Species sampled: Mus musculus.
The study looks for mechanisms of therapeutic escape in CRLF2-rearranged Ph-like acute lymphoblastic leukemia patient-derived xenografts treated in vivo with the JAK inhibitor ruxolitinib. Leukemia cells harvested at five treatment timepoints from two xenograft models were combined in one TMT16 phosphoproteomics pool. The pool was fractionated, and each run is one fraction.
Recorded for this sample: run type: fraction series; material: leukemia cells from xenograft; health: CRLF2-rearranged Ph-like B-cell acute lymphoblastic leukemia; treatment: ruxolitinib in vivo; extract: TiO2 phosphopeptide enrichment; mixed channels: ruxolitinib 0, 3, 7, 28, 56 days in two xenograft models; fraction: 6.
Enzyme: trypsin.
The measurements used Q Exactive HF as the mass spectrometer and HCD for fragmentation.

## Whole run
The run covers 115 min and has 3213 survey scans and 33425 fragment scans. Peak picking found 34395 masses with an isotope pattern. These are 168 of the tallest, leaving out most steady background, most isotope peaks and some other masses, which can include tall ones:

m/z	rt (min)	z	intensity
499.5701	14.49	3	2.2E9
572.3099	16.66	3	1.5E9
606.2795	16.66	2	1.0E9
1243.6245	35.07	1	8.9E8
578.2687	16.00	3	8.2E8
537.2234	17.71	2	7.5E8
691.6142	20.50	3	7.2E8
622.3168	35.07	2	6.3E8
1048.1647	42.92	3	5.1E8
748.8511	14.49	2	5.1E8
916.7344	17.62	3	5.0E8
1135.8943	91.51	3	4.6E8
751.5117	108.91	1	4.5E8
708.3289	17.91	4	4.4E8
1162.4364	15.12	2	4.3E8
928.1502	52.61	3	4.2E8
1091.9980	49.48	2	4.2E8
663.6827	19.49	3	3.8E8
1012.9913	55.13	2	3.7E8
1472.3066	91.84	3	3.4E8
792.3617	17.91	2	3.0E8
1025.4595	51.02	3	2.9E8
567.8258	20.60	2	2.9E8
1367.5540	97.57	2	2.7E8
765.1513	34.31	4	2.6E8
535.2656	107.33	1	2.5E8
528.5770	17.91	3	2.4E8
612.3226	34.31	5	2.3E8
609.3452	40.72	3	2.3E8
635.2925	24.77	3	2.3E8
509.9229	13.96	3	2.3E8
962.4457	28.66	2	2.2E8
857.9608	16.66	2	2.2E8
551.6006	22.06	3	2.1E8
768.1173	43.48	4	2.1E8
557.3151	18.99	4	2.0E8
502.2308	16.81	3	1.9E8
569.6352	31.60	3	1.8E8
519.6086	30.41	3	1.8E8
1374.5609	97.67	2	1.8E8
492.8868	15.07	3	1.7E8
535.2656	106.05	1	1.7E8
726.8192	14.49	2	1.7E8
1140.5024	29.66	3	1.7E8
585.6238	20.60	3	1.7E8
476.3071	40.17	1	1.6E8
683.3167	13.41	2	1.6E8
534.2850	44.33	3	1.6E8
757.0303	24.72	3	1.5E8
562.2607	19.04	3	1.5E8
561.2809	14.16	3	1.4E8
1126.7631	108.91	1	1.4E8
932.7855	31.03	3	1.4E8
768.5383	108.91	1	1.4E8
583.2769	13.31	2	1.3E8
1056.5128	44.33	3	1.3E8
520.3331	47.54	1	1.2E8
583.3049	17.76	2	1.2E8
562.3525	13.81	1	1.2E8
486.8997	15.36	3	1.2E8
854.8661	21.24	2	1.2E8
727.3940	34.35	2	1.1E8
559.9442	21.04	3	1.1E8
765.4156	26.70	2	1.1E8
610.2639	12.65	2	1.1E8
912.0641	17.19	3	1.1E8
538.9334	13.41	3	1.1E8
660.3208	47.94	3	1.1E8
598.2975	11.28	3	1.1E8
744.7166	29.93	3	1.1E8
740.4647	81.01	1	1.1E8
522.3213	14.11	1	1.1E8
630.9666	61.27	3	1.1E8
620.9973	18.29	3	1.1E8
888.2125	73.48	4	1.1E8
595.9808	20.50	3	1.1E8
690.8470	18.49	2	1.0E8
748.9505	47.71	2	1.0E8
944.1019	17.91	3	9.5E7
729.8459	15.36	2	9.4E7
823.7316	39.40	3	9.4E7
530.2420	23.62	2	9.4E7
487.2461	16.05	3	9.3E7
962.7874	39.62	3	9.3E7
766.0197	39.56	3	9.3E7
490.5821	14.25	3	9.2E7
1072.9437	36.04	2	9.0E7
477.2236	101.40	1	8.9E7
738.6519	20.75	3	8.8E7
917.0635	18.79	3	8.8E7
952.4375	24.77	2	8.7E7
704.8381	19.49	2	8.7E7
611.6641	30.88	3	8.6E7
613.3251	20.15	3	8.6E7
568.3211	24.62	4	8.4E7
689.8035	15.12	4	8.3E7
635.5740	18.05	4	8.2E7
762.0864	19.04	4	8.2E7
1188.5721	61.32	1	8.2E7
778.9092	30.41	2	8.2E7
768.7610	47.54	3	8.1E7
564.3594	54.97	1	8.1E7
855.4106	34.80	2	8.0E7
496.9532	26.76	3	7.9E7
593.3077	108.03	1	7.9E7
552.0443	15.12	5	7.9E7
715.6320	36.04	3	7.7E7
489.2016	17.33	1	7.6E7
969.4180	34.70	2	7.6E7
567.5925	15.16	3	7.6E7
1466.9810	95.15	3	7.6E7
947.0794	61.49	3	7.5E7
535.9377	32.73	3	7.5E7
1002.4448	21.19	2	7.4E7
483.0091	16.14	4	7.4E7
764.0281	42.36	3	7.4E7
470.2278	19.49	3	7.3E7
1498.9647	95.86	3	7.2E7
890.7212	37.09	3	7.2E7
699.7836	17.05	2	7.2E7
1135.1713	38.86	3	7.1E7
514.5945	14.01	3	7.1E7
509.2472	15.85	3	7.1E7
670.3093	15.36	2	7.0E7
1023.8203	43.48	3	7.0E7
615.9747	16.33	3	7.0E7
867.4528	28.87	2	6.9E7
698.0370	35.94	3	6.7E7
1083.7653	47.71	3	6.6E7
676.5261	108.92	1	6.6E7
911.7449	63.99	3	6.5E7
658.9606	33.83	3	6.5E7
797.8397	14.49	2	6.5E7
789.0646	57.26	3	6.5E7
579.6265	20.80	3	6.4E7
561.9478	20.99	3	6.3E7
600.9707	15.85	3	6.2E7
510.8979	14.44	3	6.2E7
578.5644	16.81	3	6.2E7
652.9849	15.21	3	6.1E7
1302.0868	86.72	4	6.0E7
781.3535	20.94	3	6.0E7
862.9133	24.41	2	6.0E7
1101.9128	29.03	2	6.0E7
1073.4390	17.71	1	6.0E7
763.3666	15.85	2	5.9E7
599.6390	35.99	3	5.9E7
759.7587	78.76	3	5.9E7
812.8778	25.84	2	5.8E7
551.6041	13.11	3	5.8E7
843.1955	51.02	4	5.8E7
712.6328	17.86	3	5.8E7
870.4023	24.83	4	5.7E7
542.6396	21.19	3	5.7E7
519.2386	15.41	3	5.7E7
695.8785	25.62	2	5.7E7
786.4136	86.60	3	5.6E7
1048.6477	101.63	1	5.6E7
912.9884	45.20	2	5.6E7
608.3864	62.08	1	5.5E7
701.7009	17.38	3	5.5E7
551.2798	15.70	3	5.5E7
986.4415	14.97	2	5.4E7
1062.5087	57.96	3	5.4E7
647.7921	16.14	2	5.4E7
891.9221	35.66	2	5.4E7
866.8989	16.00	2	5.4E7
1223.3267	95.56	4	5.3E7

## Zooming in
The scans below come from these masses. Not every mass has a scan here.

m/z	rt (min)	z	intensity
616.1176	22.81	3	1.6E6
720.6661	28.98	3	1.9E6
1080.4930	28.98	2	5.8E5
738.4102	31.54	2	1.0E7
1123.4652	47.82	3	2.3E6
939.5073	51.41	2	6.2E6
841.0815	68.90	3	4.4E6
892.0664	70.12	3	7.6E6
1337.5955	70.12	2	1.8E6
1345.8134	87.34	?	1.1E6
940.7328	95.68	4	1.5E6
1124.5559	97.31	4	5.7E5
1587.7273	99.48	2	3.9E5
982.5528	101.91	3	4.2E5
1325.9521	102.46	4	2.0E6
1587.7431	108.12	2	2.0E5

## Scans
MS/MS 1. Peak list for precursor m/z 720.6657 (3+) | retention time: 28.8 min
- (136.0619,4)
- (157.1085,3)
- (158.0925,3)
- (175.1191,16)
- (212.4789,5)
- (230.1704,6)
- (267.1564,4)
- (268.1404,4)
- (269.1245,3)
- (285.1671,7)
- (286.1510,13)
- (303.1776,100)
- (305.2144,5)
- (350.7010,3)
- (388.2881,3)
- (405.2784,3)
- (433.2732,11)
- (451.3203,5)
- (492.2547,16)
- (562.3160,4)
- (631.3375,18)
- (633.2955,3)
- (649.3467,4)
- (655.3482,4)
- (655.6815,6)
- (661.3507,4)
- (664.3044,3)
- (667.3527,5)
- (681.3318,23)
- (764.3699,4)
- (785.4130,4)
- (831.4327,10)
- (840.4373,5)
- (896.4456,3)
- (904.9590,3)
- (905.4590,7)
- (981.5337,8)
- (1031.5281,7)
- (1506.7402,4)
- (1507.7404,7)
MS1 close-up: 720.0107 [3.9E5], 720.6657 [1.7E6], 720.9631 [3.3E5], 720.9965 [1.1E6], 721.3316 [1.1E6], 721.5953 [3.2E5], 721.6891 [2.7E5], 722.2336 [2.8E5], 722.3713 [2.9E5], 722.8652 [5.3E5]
Sequences that fit:
- (+304.21)-QES(+79.97)PGIT(+79.97)PPRTNDQR: very strong
Ions assigned: 175.1191 is y(1); 303.1776 is y(2); 633.2955 is y(5); 492.2547 is y(8)++; 433.2732 is b(1); 562.3160 is b(2); 157.1085 is y(1)-H2O; 158.0925 is y(1)-NH3; 285.1671 is y(2)-H2O; 286.1510 is y(2)-NH3; 667.3527 is y(12)-H3PO4++; 631.3375 is b(3)-H3PO4; 785.4130 is b(5)-H3PO4; 405.2784 is a(1); 681.3318 is internal PPRTND; 305.2144 is intact tag

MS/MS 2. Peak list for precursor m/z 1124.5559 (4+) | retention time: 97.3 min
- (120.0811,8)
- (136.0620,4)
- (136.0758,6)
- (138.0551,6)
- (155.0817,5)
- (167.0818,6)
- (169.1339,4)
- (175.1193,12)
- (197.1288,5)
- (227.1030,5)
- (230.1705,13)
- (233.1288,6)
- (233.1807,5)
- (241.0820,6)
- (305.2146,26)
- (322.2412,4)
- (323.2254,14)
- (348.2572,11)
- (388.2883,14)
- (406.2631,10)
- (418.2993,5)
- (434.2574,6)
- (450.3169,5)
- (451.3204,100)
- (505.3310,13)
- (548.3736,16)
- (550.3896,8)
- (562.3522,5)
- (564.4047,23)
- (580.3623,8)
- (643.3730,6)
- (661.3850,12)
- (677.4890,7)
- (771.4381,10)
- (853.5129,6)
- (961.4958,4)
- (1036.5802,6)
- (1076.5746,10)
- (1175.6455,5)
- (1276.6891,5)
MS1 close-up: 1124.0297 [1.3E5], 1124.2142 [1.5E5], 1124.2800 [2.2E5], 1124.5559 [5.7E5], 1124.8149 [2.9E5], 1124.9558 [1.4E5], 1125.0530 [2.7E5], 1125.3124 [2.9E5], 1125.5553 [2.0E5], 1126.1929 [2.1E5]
Sequences that fit:
- (+304.21)-TVSS(+79.97)PIPYTPSPSSSRPIS(+79.97)PGLSYASHTVGFTPPTSLTR at M+1: very weak
- (+304.21)-TVSS(+79.97)PIPYTPS(+79.97)PSSSRPISPGLSYASHTVGFTPPTSLTR at M+1: very weak
- (+304.21)-TVSS(+79.97)PIPYT(+79.97)PSPSSSRPISPGLSYASHTVGFTPPTSLTR at M+1: very weak
These differ only in where the modification sits.
Ions assigned under the best match: 175.1193 is y(1); 771.4381 is y(7); 1076.5746 is y(10); 1175.6455 is y(11); 1276.6891 is y(12); 406.2631 is b(1); 505.3310 is b(2); 661.3850 is b(4)-H3PO4; 120.0811 is imm F; 136.0758 is imm Y; 305.2146 is intact tag

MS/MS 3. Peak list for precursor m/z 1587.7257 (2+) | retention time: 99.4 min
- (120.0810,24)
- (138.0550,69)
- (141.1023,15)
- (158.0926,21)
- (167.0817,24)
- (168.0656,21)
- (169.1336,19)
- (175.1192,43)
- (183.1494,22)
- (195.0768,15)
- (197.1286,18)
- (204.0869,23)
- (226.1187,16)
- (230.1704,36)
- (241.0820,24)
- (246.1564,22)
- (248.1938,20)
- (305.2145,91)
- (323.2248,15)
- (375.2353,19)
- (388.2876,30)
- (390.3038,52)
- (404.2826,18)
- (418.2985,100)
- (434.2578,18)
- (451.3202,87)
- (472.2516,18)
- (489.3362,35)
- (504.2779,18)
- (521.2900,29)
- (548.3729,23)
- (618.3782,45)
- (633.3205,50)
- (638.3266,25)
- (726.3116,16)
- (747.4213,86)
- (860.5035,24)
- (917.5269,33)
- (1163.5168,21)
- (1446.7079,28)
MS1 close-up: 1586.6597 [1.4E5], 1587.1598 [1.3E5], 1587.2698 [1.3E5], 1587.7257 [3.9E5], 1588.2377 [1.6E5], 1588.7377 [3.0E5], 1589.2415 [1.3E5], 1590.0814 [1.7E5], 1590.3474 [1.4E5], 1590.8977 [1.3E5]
Sequences that fit:
- (+304.21)-IAEEIGIEGS(+79.97)DDDALVTGEQDEELSR: strong
Ions assigned: 175.1192 is y(1); 375.2353 is y(3); 504.2779 is y(4); 633.3205 is y(5); 1163.5168 is y(10); 1446.7079 is y(13); 418.2985 is b(1); 489.3362 is b(2); 618.3782 is b(3); 747.4213 is b(4); 860.5035 is b(5); 917.5269 is b(6); 158.0926 is y(1)-NH3; 390.3038 is a(1); 305.2145 is intact tag

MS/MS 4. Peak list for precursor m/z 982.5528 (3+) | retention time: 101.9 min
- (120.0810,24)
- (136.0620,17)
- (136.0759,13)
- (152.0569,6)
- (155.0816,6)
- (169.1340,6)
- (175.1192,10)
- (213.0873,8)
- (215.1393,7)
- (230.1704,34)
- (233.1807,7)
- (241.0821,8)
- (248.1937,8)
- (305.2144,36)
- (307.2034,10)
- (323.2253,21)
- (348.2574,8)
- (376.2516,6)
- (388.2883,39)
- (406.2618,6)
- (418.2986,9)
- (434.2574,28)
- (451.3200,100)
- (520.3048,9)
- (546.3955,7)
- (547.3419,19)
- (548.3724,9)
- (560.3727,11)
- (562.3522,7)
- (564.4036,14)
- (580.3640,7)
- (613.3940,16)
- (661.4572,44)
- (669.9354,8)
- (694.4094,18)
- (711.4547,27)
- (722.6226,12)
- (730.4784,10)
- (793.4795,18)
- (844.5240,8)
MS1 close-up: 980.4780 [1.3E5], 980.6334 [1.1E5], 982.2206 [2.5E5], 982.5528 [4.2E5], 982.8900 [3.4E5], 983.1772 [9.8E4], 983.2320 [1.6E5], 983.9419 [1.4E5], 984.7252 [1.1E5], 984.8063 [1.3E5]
Sequences that fit:
- (+304.21)-ELFVK(+304.21)LT(+79.97)PVSLSNS(+79.97)PIK(+304.21) at M+1: strong
Ions assigned: 451.3200 is y(1); 564.4036 is y(2); 661.4572 is y(3); 434.2574 is b(1); 547.3419 is b(2); 694.4094 is b(3); 793.4795 is b(4); 613.3940 is b(5)++; 669.9354 is b(6)++; 546.3955 is y(2)-H2O; 730.4784 is y(4)-H3PO4; 844.5240 is y(5)-H3PO4; 711.4547 is b(7)-H3PO4++; 406.2618 is a(1); 120.0810 is imm F; 305.2144 is intact tag

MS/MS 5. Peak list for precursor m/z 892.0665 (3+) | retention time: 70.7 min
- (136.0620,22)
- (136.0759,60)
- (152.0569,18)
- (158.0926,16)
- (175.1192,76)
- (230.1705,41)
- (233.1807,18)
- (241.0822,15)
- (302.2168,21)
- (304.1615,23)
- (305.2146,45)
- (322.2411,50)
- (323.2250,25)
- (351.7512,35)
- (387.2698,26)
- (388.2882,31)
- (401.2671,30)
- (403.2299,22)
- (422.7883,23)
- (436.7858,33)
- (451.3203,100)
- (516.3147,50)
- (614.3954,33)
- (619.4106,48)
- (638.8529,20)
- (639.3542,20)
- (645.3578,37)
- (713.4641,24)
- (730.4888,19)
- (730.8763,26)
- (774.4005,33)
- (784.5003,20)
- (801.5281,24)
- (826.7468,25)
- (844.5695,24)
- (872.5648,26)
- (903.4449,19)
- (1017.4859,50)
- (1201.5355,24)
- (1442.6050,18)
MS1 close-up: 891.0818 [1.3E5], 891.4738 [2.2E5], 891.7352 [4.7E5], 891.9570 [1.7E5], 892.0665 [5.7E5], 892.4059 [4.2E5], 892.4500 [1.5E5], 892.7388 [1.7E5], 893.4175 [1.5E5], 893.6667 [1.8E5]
Sequences that fit:
- (+304.21)-RGLVAAYS(+79.97)GDS(+79.97)DNEEELVER at M+1: strong
Ions assigned: 175.1192 is y(1); 304.1615 is y(2); 403.2299 is y(3); 516.3147 is y(4); 645.3578 is y(5); 774.4005 is y(6); 903.4449 is y(7); 1017.4859 is y(8); 730.4888 is b(4); 801.5281 is b(5); 401.2671 is b(5)++; 872.5648 is b(6); 436.7858 is b(6)++; 158.0926 is y(1)-NH3; 1201.5355 is y(10)-H3PO4; 614.3954 is b(3)-NH3; 713.4641 is b(4)-NH3; 784.5003 is b(5)-NH3; 638.8529 is b(10)-H3PO4++; 844.5695 is a(6); 136.0759 is imm Y; 305.2146 is intact tag; 639.3542 is b(10)-H3PO4++ iso1

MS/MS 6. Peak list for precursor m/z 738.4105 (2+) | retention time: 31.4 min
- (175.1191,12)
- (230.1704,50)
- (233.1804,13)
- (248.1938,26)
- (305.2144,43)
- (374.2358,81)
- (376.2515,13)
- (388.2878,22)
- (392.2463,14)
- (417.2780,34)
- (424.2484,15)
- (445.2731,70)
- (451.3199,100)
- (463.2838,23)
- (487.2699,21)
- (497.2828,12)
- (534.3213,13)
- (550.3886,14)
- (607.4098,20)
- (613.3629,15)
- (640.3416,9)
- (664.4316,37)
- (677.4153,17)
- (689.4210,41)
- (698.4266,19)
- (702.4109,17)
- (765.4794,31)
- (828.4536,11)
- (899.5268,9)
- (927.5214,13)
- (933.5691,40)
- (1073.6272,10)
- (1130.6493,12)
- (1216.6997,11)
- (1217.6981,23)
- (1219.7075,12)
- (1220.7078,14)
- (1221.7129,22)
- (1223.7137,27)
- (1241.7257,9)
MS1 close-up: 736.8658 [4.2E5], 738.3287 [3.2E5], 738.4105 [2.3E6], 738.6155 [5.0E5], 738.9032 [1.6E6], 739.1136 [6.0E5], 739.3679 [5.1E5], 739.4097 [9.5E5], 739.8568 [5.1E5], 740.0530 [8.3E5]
Sequences that fit:
- (+304.21)-S(+79.97)APATGGVK(+304.21): very strong
Ions assigned: 451.3199 is y(1); 550.3886 is y(2); 607.4098 is y(3); 664.4316 is y(4); 765.4794 is y(5); 933.5691 is y(7); 374.2358 is y(5)-H2O++; 445.2731 is b(2)-H3PO4; 613.3629 is b(4)-H3PO4; 828.4536 is b(7)-H3PO4; 927.5214 is b(8)-H3PO4; 689.4210 is prec-H3PO4++; 305.2144 is intact tag

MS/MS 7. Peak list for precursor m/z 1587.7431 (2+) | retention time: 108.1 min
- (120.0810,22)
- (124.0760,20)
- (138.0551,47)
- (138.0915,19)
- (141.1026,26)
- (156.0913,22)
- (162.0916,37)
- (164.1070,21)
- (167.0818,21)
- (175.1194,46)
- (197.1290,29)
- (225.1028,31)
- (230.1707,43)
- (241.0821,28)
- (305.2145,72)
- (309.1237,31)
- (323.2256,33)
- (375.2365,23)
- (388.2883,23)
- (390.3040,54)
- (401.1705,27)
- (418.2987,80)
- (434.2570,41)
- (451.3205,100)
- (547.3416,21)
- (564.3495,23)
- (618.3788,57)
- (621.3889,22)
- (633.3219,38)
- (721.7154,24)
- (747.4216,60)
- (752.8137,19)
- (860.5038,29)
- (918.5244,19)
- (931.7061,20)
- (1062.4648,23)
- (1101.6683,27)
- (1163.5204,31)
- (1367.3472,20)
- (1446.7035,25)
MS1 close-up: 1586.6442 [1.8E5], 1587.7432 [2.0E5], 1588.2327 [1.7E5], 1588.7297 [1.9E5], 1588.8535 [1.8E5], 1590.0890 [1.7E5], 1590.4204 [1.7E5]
Same precursor as scan 3, but 9 min later. Recurring here: scan 3's b(3), b(4), b(5), y(1), y(3), y(5), y(10) and y(13).
Sequences that fit:
- (+304.21)-IAEEIGIEGS(+79.97)DDDALVTGEQDEELSR: strong
Ions assigned: 175.1194 is y(1); 375.2365 is y(3); 633.3219 is y(5); 1062.4648 is y(9); 1163.5204 is y(10); 1446.7035 is y(13); 418.2987 is b(1); 618.3788 is b(3); 747.4216 is b(4); 860.5038 is b(5); 390.3040 is a(1); 305.2145 is intact tag

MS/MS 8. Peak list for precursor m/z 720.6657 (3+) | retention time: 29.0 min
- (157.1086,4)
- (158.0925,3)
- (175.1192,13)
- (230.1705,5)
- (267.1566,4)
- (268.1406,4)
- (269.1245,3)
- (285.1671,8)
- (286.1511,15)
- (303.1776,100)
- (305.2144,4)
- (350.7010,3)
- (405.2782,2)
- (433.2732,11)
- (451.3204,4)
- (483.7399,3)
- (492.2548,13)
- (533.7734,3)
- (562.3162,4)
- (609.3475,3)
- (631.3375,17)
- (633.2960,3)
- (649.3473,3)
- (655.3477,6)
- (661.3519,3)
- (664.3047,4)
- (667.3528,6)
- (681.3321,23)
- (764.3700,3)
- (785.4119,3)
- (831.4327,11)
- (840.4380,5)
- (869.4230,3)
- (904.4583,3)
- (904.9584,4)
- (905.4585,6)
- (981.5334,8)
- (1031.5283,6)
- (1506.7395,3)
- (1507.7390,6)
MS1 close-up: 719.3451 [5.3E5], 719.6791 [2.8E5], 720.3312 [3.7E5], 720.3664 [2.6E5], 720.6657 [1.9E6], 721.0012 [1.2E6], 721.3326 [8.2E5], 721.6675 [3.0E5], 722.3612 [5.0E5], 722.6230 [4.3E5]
The same precursor as scan 1 and at about the same time. Shared peaks include that scan's b(1), b(2), y(1), y(2), y(5) and y(8)++.
Sequences that fit:
- (+304.21)-QES(+79.97)PGIT(+79.97)PPRTNDQR: very strong
Ions assigned: 175.1192 is y(1); 303.1776 is y(2); 633.2960 is y(5); 492.2548 is y(8)++; 433.2732 is b(1); 562.3162 is b(2); 157.1086 is y(1)-H2O; 158.0925 is y(1)-NH3; 285.1671 is y(2)-H2O; 286.1511 is y(2)-NH3; 869.4230 is y(7)-NH3; 483.7399 is y(8)-NH3++; 533.7734 is y(9)-H3PO4++; 667.3528 is y(12)-H3PO4++; 631.3375 is b(3)-H3PO4; 785.4119 is b(5)-H3PO4; 405.2782 is a(1); 681.3321 is internal PPRTND; 305.2144 is intact tag

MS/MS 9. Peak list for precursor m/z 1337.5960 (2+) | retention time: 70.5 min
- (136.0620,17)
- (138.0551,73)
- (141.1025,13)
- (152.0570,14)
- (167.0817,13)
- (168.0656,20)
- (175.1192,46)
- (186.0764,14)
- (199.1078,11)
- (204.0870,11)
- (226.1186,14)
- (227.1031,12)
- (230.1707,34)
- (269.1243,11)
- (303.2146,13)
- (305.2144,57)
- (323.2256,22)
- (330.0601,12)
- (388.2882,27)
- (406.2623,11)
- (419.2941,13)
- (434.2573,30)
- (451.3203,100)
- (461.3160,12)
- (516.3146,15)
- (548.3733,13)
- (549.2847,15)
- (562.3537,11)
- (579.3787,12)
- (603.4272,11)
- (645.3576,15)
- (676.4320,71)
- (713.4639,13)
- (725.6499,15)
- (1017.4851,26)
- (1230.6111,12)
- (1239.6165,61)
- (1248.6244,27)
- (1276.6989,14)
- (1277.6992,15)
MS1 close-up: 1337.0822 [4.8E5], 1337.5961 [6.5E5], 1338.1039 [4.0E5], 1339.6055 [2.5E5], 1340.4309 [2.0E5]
Sequences that fit:
- (+304.21)-RGLVAAYS(+79.97)GDS(+79.97)DNEEELVER at M+1: strong
Ions assigned: 175.1192 is y(1); 516.3146 is y(4); 645.3576 is y(5); 1017.4851 is y(8); 461.3160 is b(1); 713.4639 is b(4)-NH3; 1276.6989 is b(10)-H3PO4; 603.4272 is a(3); 305.2144 is intact tag; 1277.6992 is b(10)-H3PO4 iso1

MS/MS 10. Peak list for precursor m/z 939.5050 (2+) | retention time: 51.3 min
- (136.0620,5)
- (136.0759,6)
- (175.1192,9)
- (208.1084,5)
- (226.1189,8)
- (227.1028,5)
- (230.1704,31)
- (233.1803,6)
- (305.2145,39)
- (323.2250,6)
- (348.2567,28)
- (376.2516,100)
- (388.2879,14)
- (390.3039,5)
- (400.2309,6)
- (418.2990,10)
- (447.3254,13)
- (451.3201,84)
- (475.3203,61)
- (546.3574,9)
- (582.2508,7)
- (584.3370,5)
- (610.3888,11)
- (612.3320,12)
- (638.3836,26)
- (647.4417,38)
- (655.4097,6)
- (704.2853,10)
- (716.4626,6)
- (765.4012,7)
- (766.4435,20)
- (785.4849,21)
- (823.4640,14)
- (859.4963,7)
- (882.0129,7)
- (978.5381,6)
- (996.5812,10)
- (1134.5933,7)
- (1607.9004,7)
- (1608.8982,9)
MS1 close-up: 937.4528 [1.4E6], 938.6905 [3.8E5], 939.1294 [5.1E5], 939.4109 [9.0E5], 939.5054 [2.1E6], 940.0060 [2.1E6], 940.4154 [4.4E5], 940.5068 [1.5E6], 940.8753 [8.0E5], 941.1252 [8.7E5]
Sequences that fit:
- (+304.21)-AVYQGPGSS(+79.97)PVK(+304.21): strong
- (+304.21)-AVYQGPGS(+79.97)SPVK(+304.21): very weak
These differ only in where the modification sits.
Ions assigned under the best match: 451.3201 is y(1); 647.4417 is y(3); 376.2516 is b(1); 475.3203 is b(2); 638.3836 is b(3); 766.4435 is b(4); 823.4640 is b(5); 716.4626 is y(4)-H3PO4; 348.2567 is a(1); 447.3254 is a(2); 610.3888 is a(3); 136.0759 is imm Y; 305.2145 is intact tag

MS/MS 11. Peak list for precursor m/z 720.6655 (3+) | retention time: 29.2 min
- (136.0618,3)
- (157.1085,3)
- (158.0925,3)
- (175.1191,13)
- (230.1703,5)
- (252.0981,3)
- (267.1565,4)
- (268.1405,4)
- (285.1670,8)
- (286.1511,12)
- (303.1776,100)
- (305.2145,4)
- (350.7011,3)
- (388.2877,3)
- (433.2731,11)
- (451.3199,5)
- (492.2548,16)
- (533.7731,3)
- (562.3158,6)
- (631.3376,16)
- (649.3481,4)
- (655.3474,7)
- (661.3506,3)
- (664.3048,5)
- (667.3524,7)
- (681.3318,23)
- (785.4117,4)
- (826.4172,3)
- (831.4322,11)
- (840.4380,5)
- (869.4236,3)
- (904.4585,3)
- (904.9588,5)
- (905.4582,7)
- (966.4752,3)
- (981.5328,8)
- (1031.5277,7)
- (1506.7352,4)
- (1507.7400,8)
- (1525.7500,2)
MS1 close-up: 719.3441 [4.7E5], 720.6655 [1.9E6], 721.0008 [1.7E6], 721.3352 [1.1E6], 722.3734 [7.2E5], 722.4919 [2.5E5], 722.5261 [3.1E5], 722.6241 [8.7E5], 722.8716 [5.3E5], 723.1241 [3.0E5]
The same precursor as scan 1 and at about the same time. The peaks in common include scan 1's b(1), b(2), y(1), y(2) and y(8)++.
Sequences that fit:
- (+304.21)-QES(+79.97)PGIT(+79.97)PPRTNDQR: very strong
Ions assigned: 175.1191 is y(1); 303.1776 is y(2); 492.2548 is y(8)++; 433.2731 is b(1); 562.3158 is b(2); 157.1085 is y(1)-H2O; 158.0925 is y(1)-NH3; 285.1670 is y(2)-H2O; 286.1511 is y(2)-NH3; 869.4236 is y(7)-NH3; 966.4752 is y(8)-NH3; 533.7731 is y(9)-H3PO4++; 667.3524 is y(12)-H3PO4++; 631.3376 is b(3)-H3PO4; 785.4117 is b(5)-H3PO4; 681.3318 is internal PPRTND; 305.2145 is intact tag

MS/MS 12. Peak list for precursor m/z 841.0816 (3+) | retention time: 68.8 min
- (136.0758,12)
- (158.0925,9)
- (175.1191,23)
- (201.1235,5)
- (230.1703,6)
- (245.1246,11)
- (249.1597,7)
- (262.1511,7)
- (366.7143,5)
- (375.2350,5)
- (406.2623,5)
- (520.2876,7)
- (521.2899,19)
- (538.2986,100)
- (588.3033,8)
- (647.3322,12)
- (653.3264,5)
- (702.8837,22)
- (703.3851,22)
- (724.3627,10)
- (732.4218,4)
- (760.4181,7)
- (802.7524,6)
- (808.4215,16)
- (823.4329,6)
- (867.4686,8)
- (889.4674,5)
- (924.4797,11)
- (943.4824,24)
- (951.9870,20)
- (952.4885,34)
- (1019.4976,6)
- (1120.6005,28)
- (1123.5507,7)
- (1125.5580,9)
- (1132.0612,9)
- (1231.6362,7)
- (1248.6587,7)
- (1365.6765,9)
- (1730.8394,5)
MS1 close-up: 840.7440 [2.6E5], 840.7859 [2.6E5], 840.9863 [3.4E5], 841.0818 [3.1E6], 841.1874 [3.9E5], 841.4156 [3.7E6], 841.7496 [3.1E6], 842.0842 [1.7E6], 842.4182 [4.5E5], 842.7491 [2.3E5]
Sequences that fit:
- (+304.21)-TDGS(+79.97)ISGDRQPVTVADYISR: moderate
- (+304.21)-TDGSIS(+79.97)GDRQPVTVADYISR: very weak
These differ only in where the modification sits.
Ions assigned under the best match: 175.1191 is y(1); 262.1511 is y(2); 375.2350 is y(3); 538.2986 is y(4); 653.3264 is y(5); 724.3627 is y(6); 823.4329 is y(7); 924.4797 is y(8); 1120.6005 is y(10); 1248.6587 is y(11); 702.8837 is y(12)++; 406.2623 is b(1); 521.2899 is b(2); 158.0925 is y(1)-NH3; 245.1246 is y(2)-NH3; 520.2876 is y(4)-H2O; 1231.6362 is y(11)-NH3; 951.9870 is y(18)-H3PO4++; 647.3322 is b(4)-H3PO4; 760.4181 is b(5)-H3PO4; 1019.4976 is b(8)-H3PO4; 588.3033 is b(9)-H3PO4++; 943.4824 is b(16)-H3PO4++; 808.4215 is prec-H3PO4+++; 201.1235 is internal IS; 136.0758 is imm Y; 703.3851 is y(12)++ iso1; 952.4885 is y(18)-H3PO4++ iso1

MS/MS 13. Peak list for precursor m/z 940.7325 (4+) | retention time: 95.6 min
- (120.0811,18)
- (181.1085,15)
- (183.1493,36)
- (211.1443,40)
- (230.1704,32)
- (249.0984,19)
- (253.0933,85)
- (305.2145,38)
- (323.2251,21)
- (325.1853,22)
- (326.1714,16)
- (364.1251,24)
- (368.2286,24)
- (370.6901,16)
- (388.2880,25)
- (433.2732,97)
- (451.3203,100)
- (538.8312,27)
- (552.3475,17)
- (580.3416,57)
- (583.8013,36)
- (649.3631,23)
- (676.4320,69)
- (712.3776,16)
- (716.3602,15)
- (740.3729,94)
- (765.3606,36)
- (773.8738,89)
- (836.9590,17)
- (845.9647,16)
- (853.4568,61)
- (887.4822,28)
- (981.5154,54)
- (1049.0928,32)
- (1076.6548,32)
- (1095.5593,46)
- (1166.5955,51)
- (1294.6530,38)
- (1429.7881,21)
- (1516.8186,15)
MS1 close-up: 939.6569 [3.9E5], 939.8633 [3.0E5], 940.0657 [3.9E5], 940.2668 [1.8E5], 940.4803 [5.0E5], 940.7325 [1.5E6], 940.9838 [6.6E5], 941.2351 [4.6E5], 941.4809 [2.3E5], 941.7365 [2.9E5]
Sequences that fit:
- (+304.21)-QFC(+57.02)LQNAQHDPLLTGVS(+79.97)SSTNPFRPQK(+304.21) at M+1: very weak
- (+304.21)-QFC(+57.02)LQNAQHDPLLTGVSS(+79.97)STNPFRPQK(+304.21) at M+1: very weak
- (+304.21)-QFC(+57.02)LQNAQHDPLLTGVSSS(+79.97)TNPFRPQK(+304.21) at M+1: very weak
- (+304.21)-QFC(+57.02)LQNAQHDPLLTGVSSST(+79.97)NPFRPQK(+304.21) at M+1: very weak
These differ only in where the modification sits.
Ions assigned under the best match: 451.3203 is y(1); 676.4320 is y(3); 1076.6548 is y(6); 538.8312 is y(6)++; 433.2732 is b(1); 580.3416 is b(2); 740.3729 is b(3); 853.4568 is b(4); 981.5154 is b(5); 1095.5593 is b(6); 1166.5955 is b(7); 1294.6530 is b(8); 716.3602 is b(9)++; 773.8738 is b(10)++; 845.9647 is y(13)-H3PO4++; 765.3606 is b(10)-NH3++; 552.3475 is a(2); 712.3776 is a(3); 183.1493 is internal PL-CO; 211.1443 is internal PL; 253.0933 is internal HD; 326.1714 is internal DPL; 120.0811 is imm F; 305.2145 is intact tag

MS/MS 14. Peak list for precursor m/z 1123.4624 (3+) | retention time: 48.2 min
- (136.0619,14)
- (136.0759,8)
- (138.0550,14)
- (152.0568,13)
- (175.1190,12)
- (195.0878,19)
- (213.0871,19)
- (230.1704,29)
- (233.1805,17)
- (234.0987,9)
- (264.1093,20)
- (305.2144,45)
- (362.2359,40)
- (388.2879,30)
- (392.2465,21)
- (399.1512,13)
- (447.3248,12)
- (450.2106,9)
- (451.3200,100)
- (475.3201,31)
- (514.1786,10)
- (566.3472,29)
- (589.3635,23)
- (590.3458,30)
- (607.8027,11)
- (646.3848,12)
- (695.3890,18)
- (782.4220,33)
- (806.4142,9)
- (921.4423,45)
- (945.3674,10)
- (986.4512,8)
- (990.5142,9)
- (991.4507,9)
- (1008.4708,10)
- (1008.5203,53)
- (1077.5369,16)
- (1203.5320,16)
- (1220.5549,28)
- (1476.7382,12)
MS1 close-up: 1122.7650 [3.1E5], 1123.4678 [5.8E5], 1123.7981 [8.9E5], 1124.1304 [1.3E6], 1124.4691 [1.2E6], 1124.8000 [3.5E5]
Sequences that fit:
- (+304.21)-GLNGC(+57.02)DSPDPDADDS(+79.97)VGHS(+79.97)PESEDK(+304.21): very strong
Ions assigned: 451.3200 is y(1); 566.3472 is y(2); 695.3890 is y(3); 782.4220 is y(4); 1008.5203 is y(6); 362.2359 is b(1); 475.3201 is b(2); 589.3635 is b(3); 646.3848 is b(4); 806.4142 is b(5); 921.4423 is b(6); 1008.4708 is b(7); 1220.5549 is b(9); 990.5142 is y(6)-H2O; 1077.5369 is y(7)-H3PO4; 607.8027 is y(8)-H3PO4++; 991.4507 is b(7)-NH3; 1203.5320 is b(9)-NH3; 447.3248 is a(2); 195.0878 is internal GH; 213.0871 is internal PD; 399.1512 is internal DPDA; 514.1786 is internal PDADD; 305.2144 is intact tag

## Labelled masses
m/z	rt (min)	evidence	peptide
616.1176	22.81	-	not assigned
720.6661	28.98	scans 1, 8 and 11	(+304.21)-QES(+79.97)PGIT(+79.97)PPRTNDQR
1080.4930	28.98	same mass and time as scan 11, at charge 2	(+304.21)-QES(+79.97)PGIT(+79.97)PPRTNDQR
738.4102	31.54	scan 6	(+304.21)-S(+79.97)APATGGVK(+304.21)
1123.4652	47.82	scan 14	(+304.21)-GLNGC(+57.02)DSPDPDADDS(+79.97)VGHS(+79.97)PESEDK(+304.21)
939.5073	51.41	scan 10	(+304.21)-AVYQGPGSS(+79.97)PVK(+304.21) (site uncertain)
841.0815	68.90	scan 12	(+304.21)-TDGS(+79.97)ISGDRQPVTVADYISR (site uncertain)
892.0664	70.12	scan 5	(+304.21)-RGLVAAYS(+79.97)GDS(+79.97)DNEEELVER at M+1
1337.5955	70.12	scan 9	(+304.21)-RGLVAAYS(+79.97)GDS(+79.97)DNEEELVER at M+1
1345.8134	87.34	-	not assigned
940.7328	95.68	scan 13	(+304.21)-QFC(+57.02)LQNAQHDPLLTGVS(+79.97)SSTNPFRPQK(+304.21) at M+1 (site uncertain)
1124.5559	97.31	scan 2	(+304.21)-TVSS(+79.97)PIPYTPSPSSSRPIS(+79.97)PGLSYASHTVGFTPPTSLTR at M+1 (only a guess)
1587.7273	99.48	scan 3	(+304.21)-IAEEIGIEGS(+79.97)DDDALVTGEQDEELSR
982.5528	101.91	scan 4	(+304.21)-ELFVK(+304.21)LT(+79.97)PVSLSNS(+79.97)PIK(+304.21) at M+1
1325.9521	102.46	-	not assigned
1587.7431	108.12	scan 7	(+304.21)-IAEEIGIEGS(+79.97)DDDALVTGEQDEELSR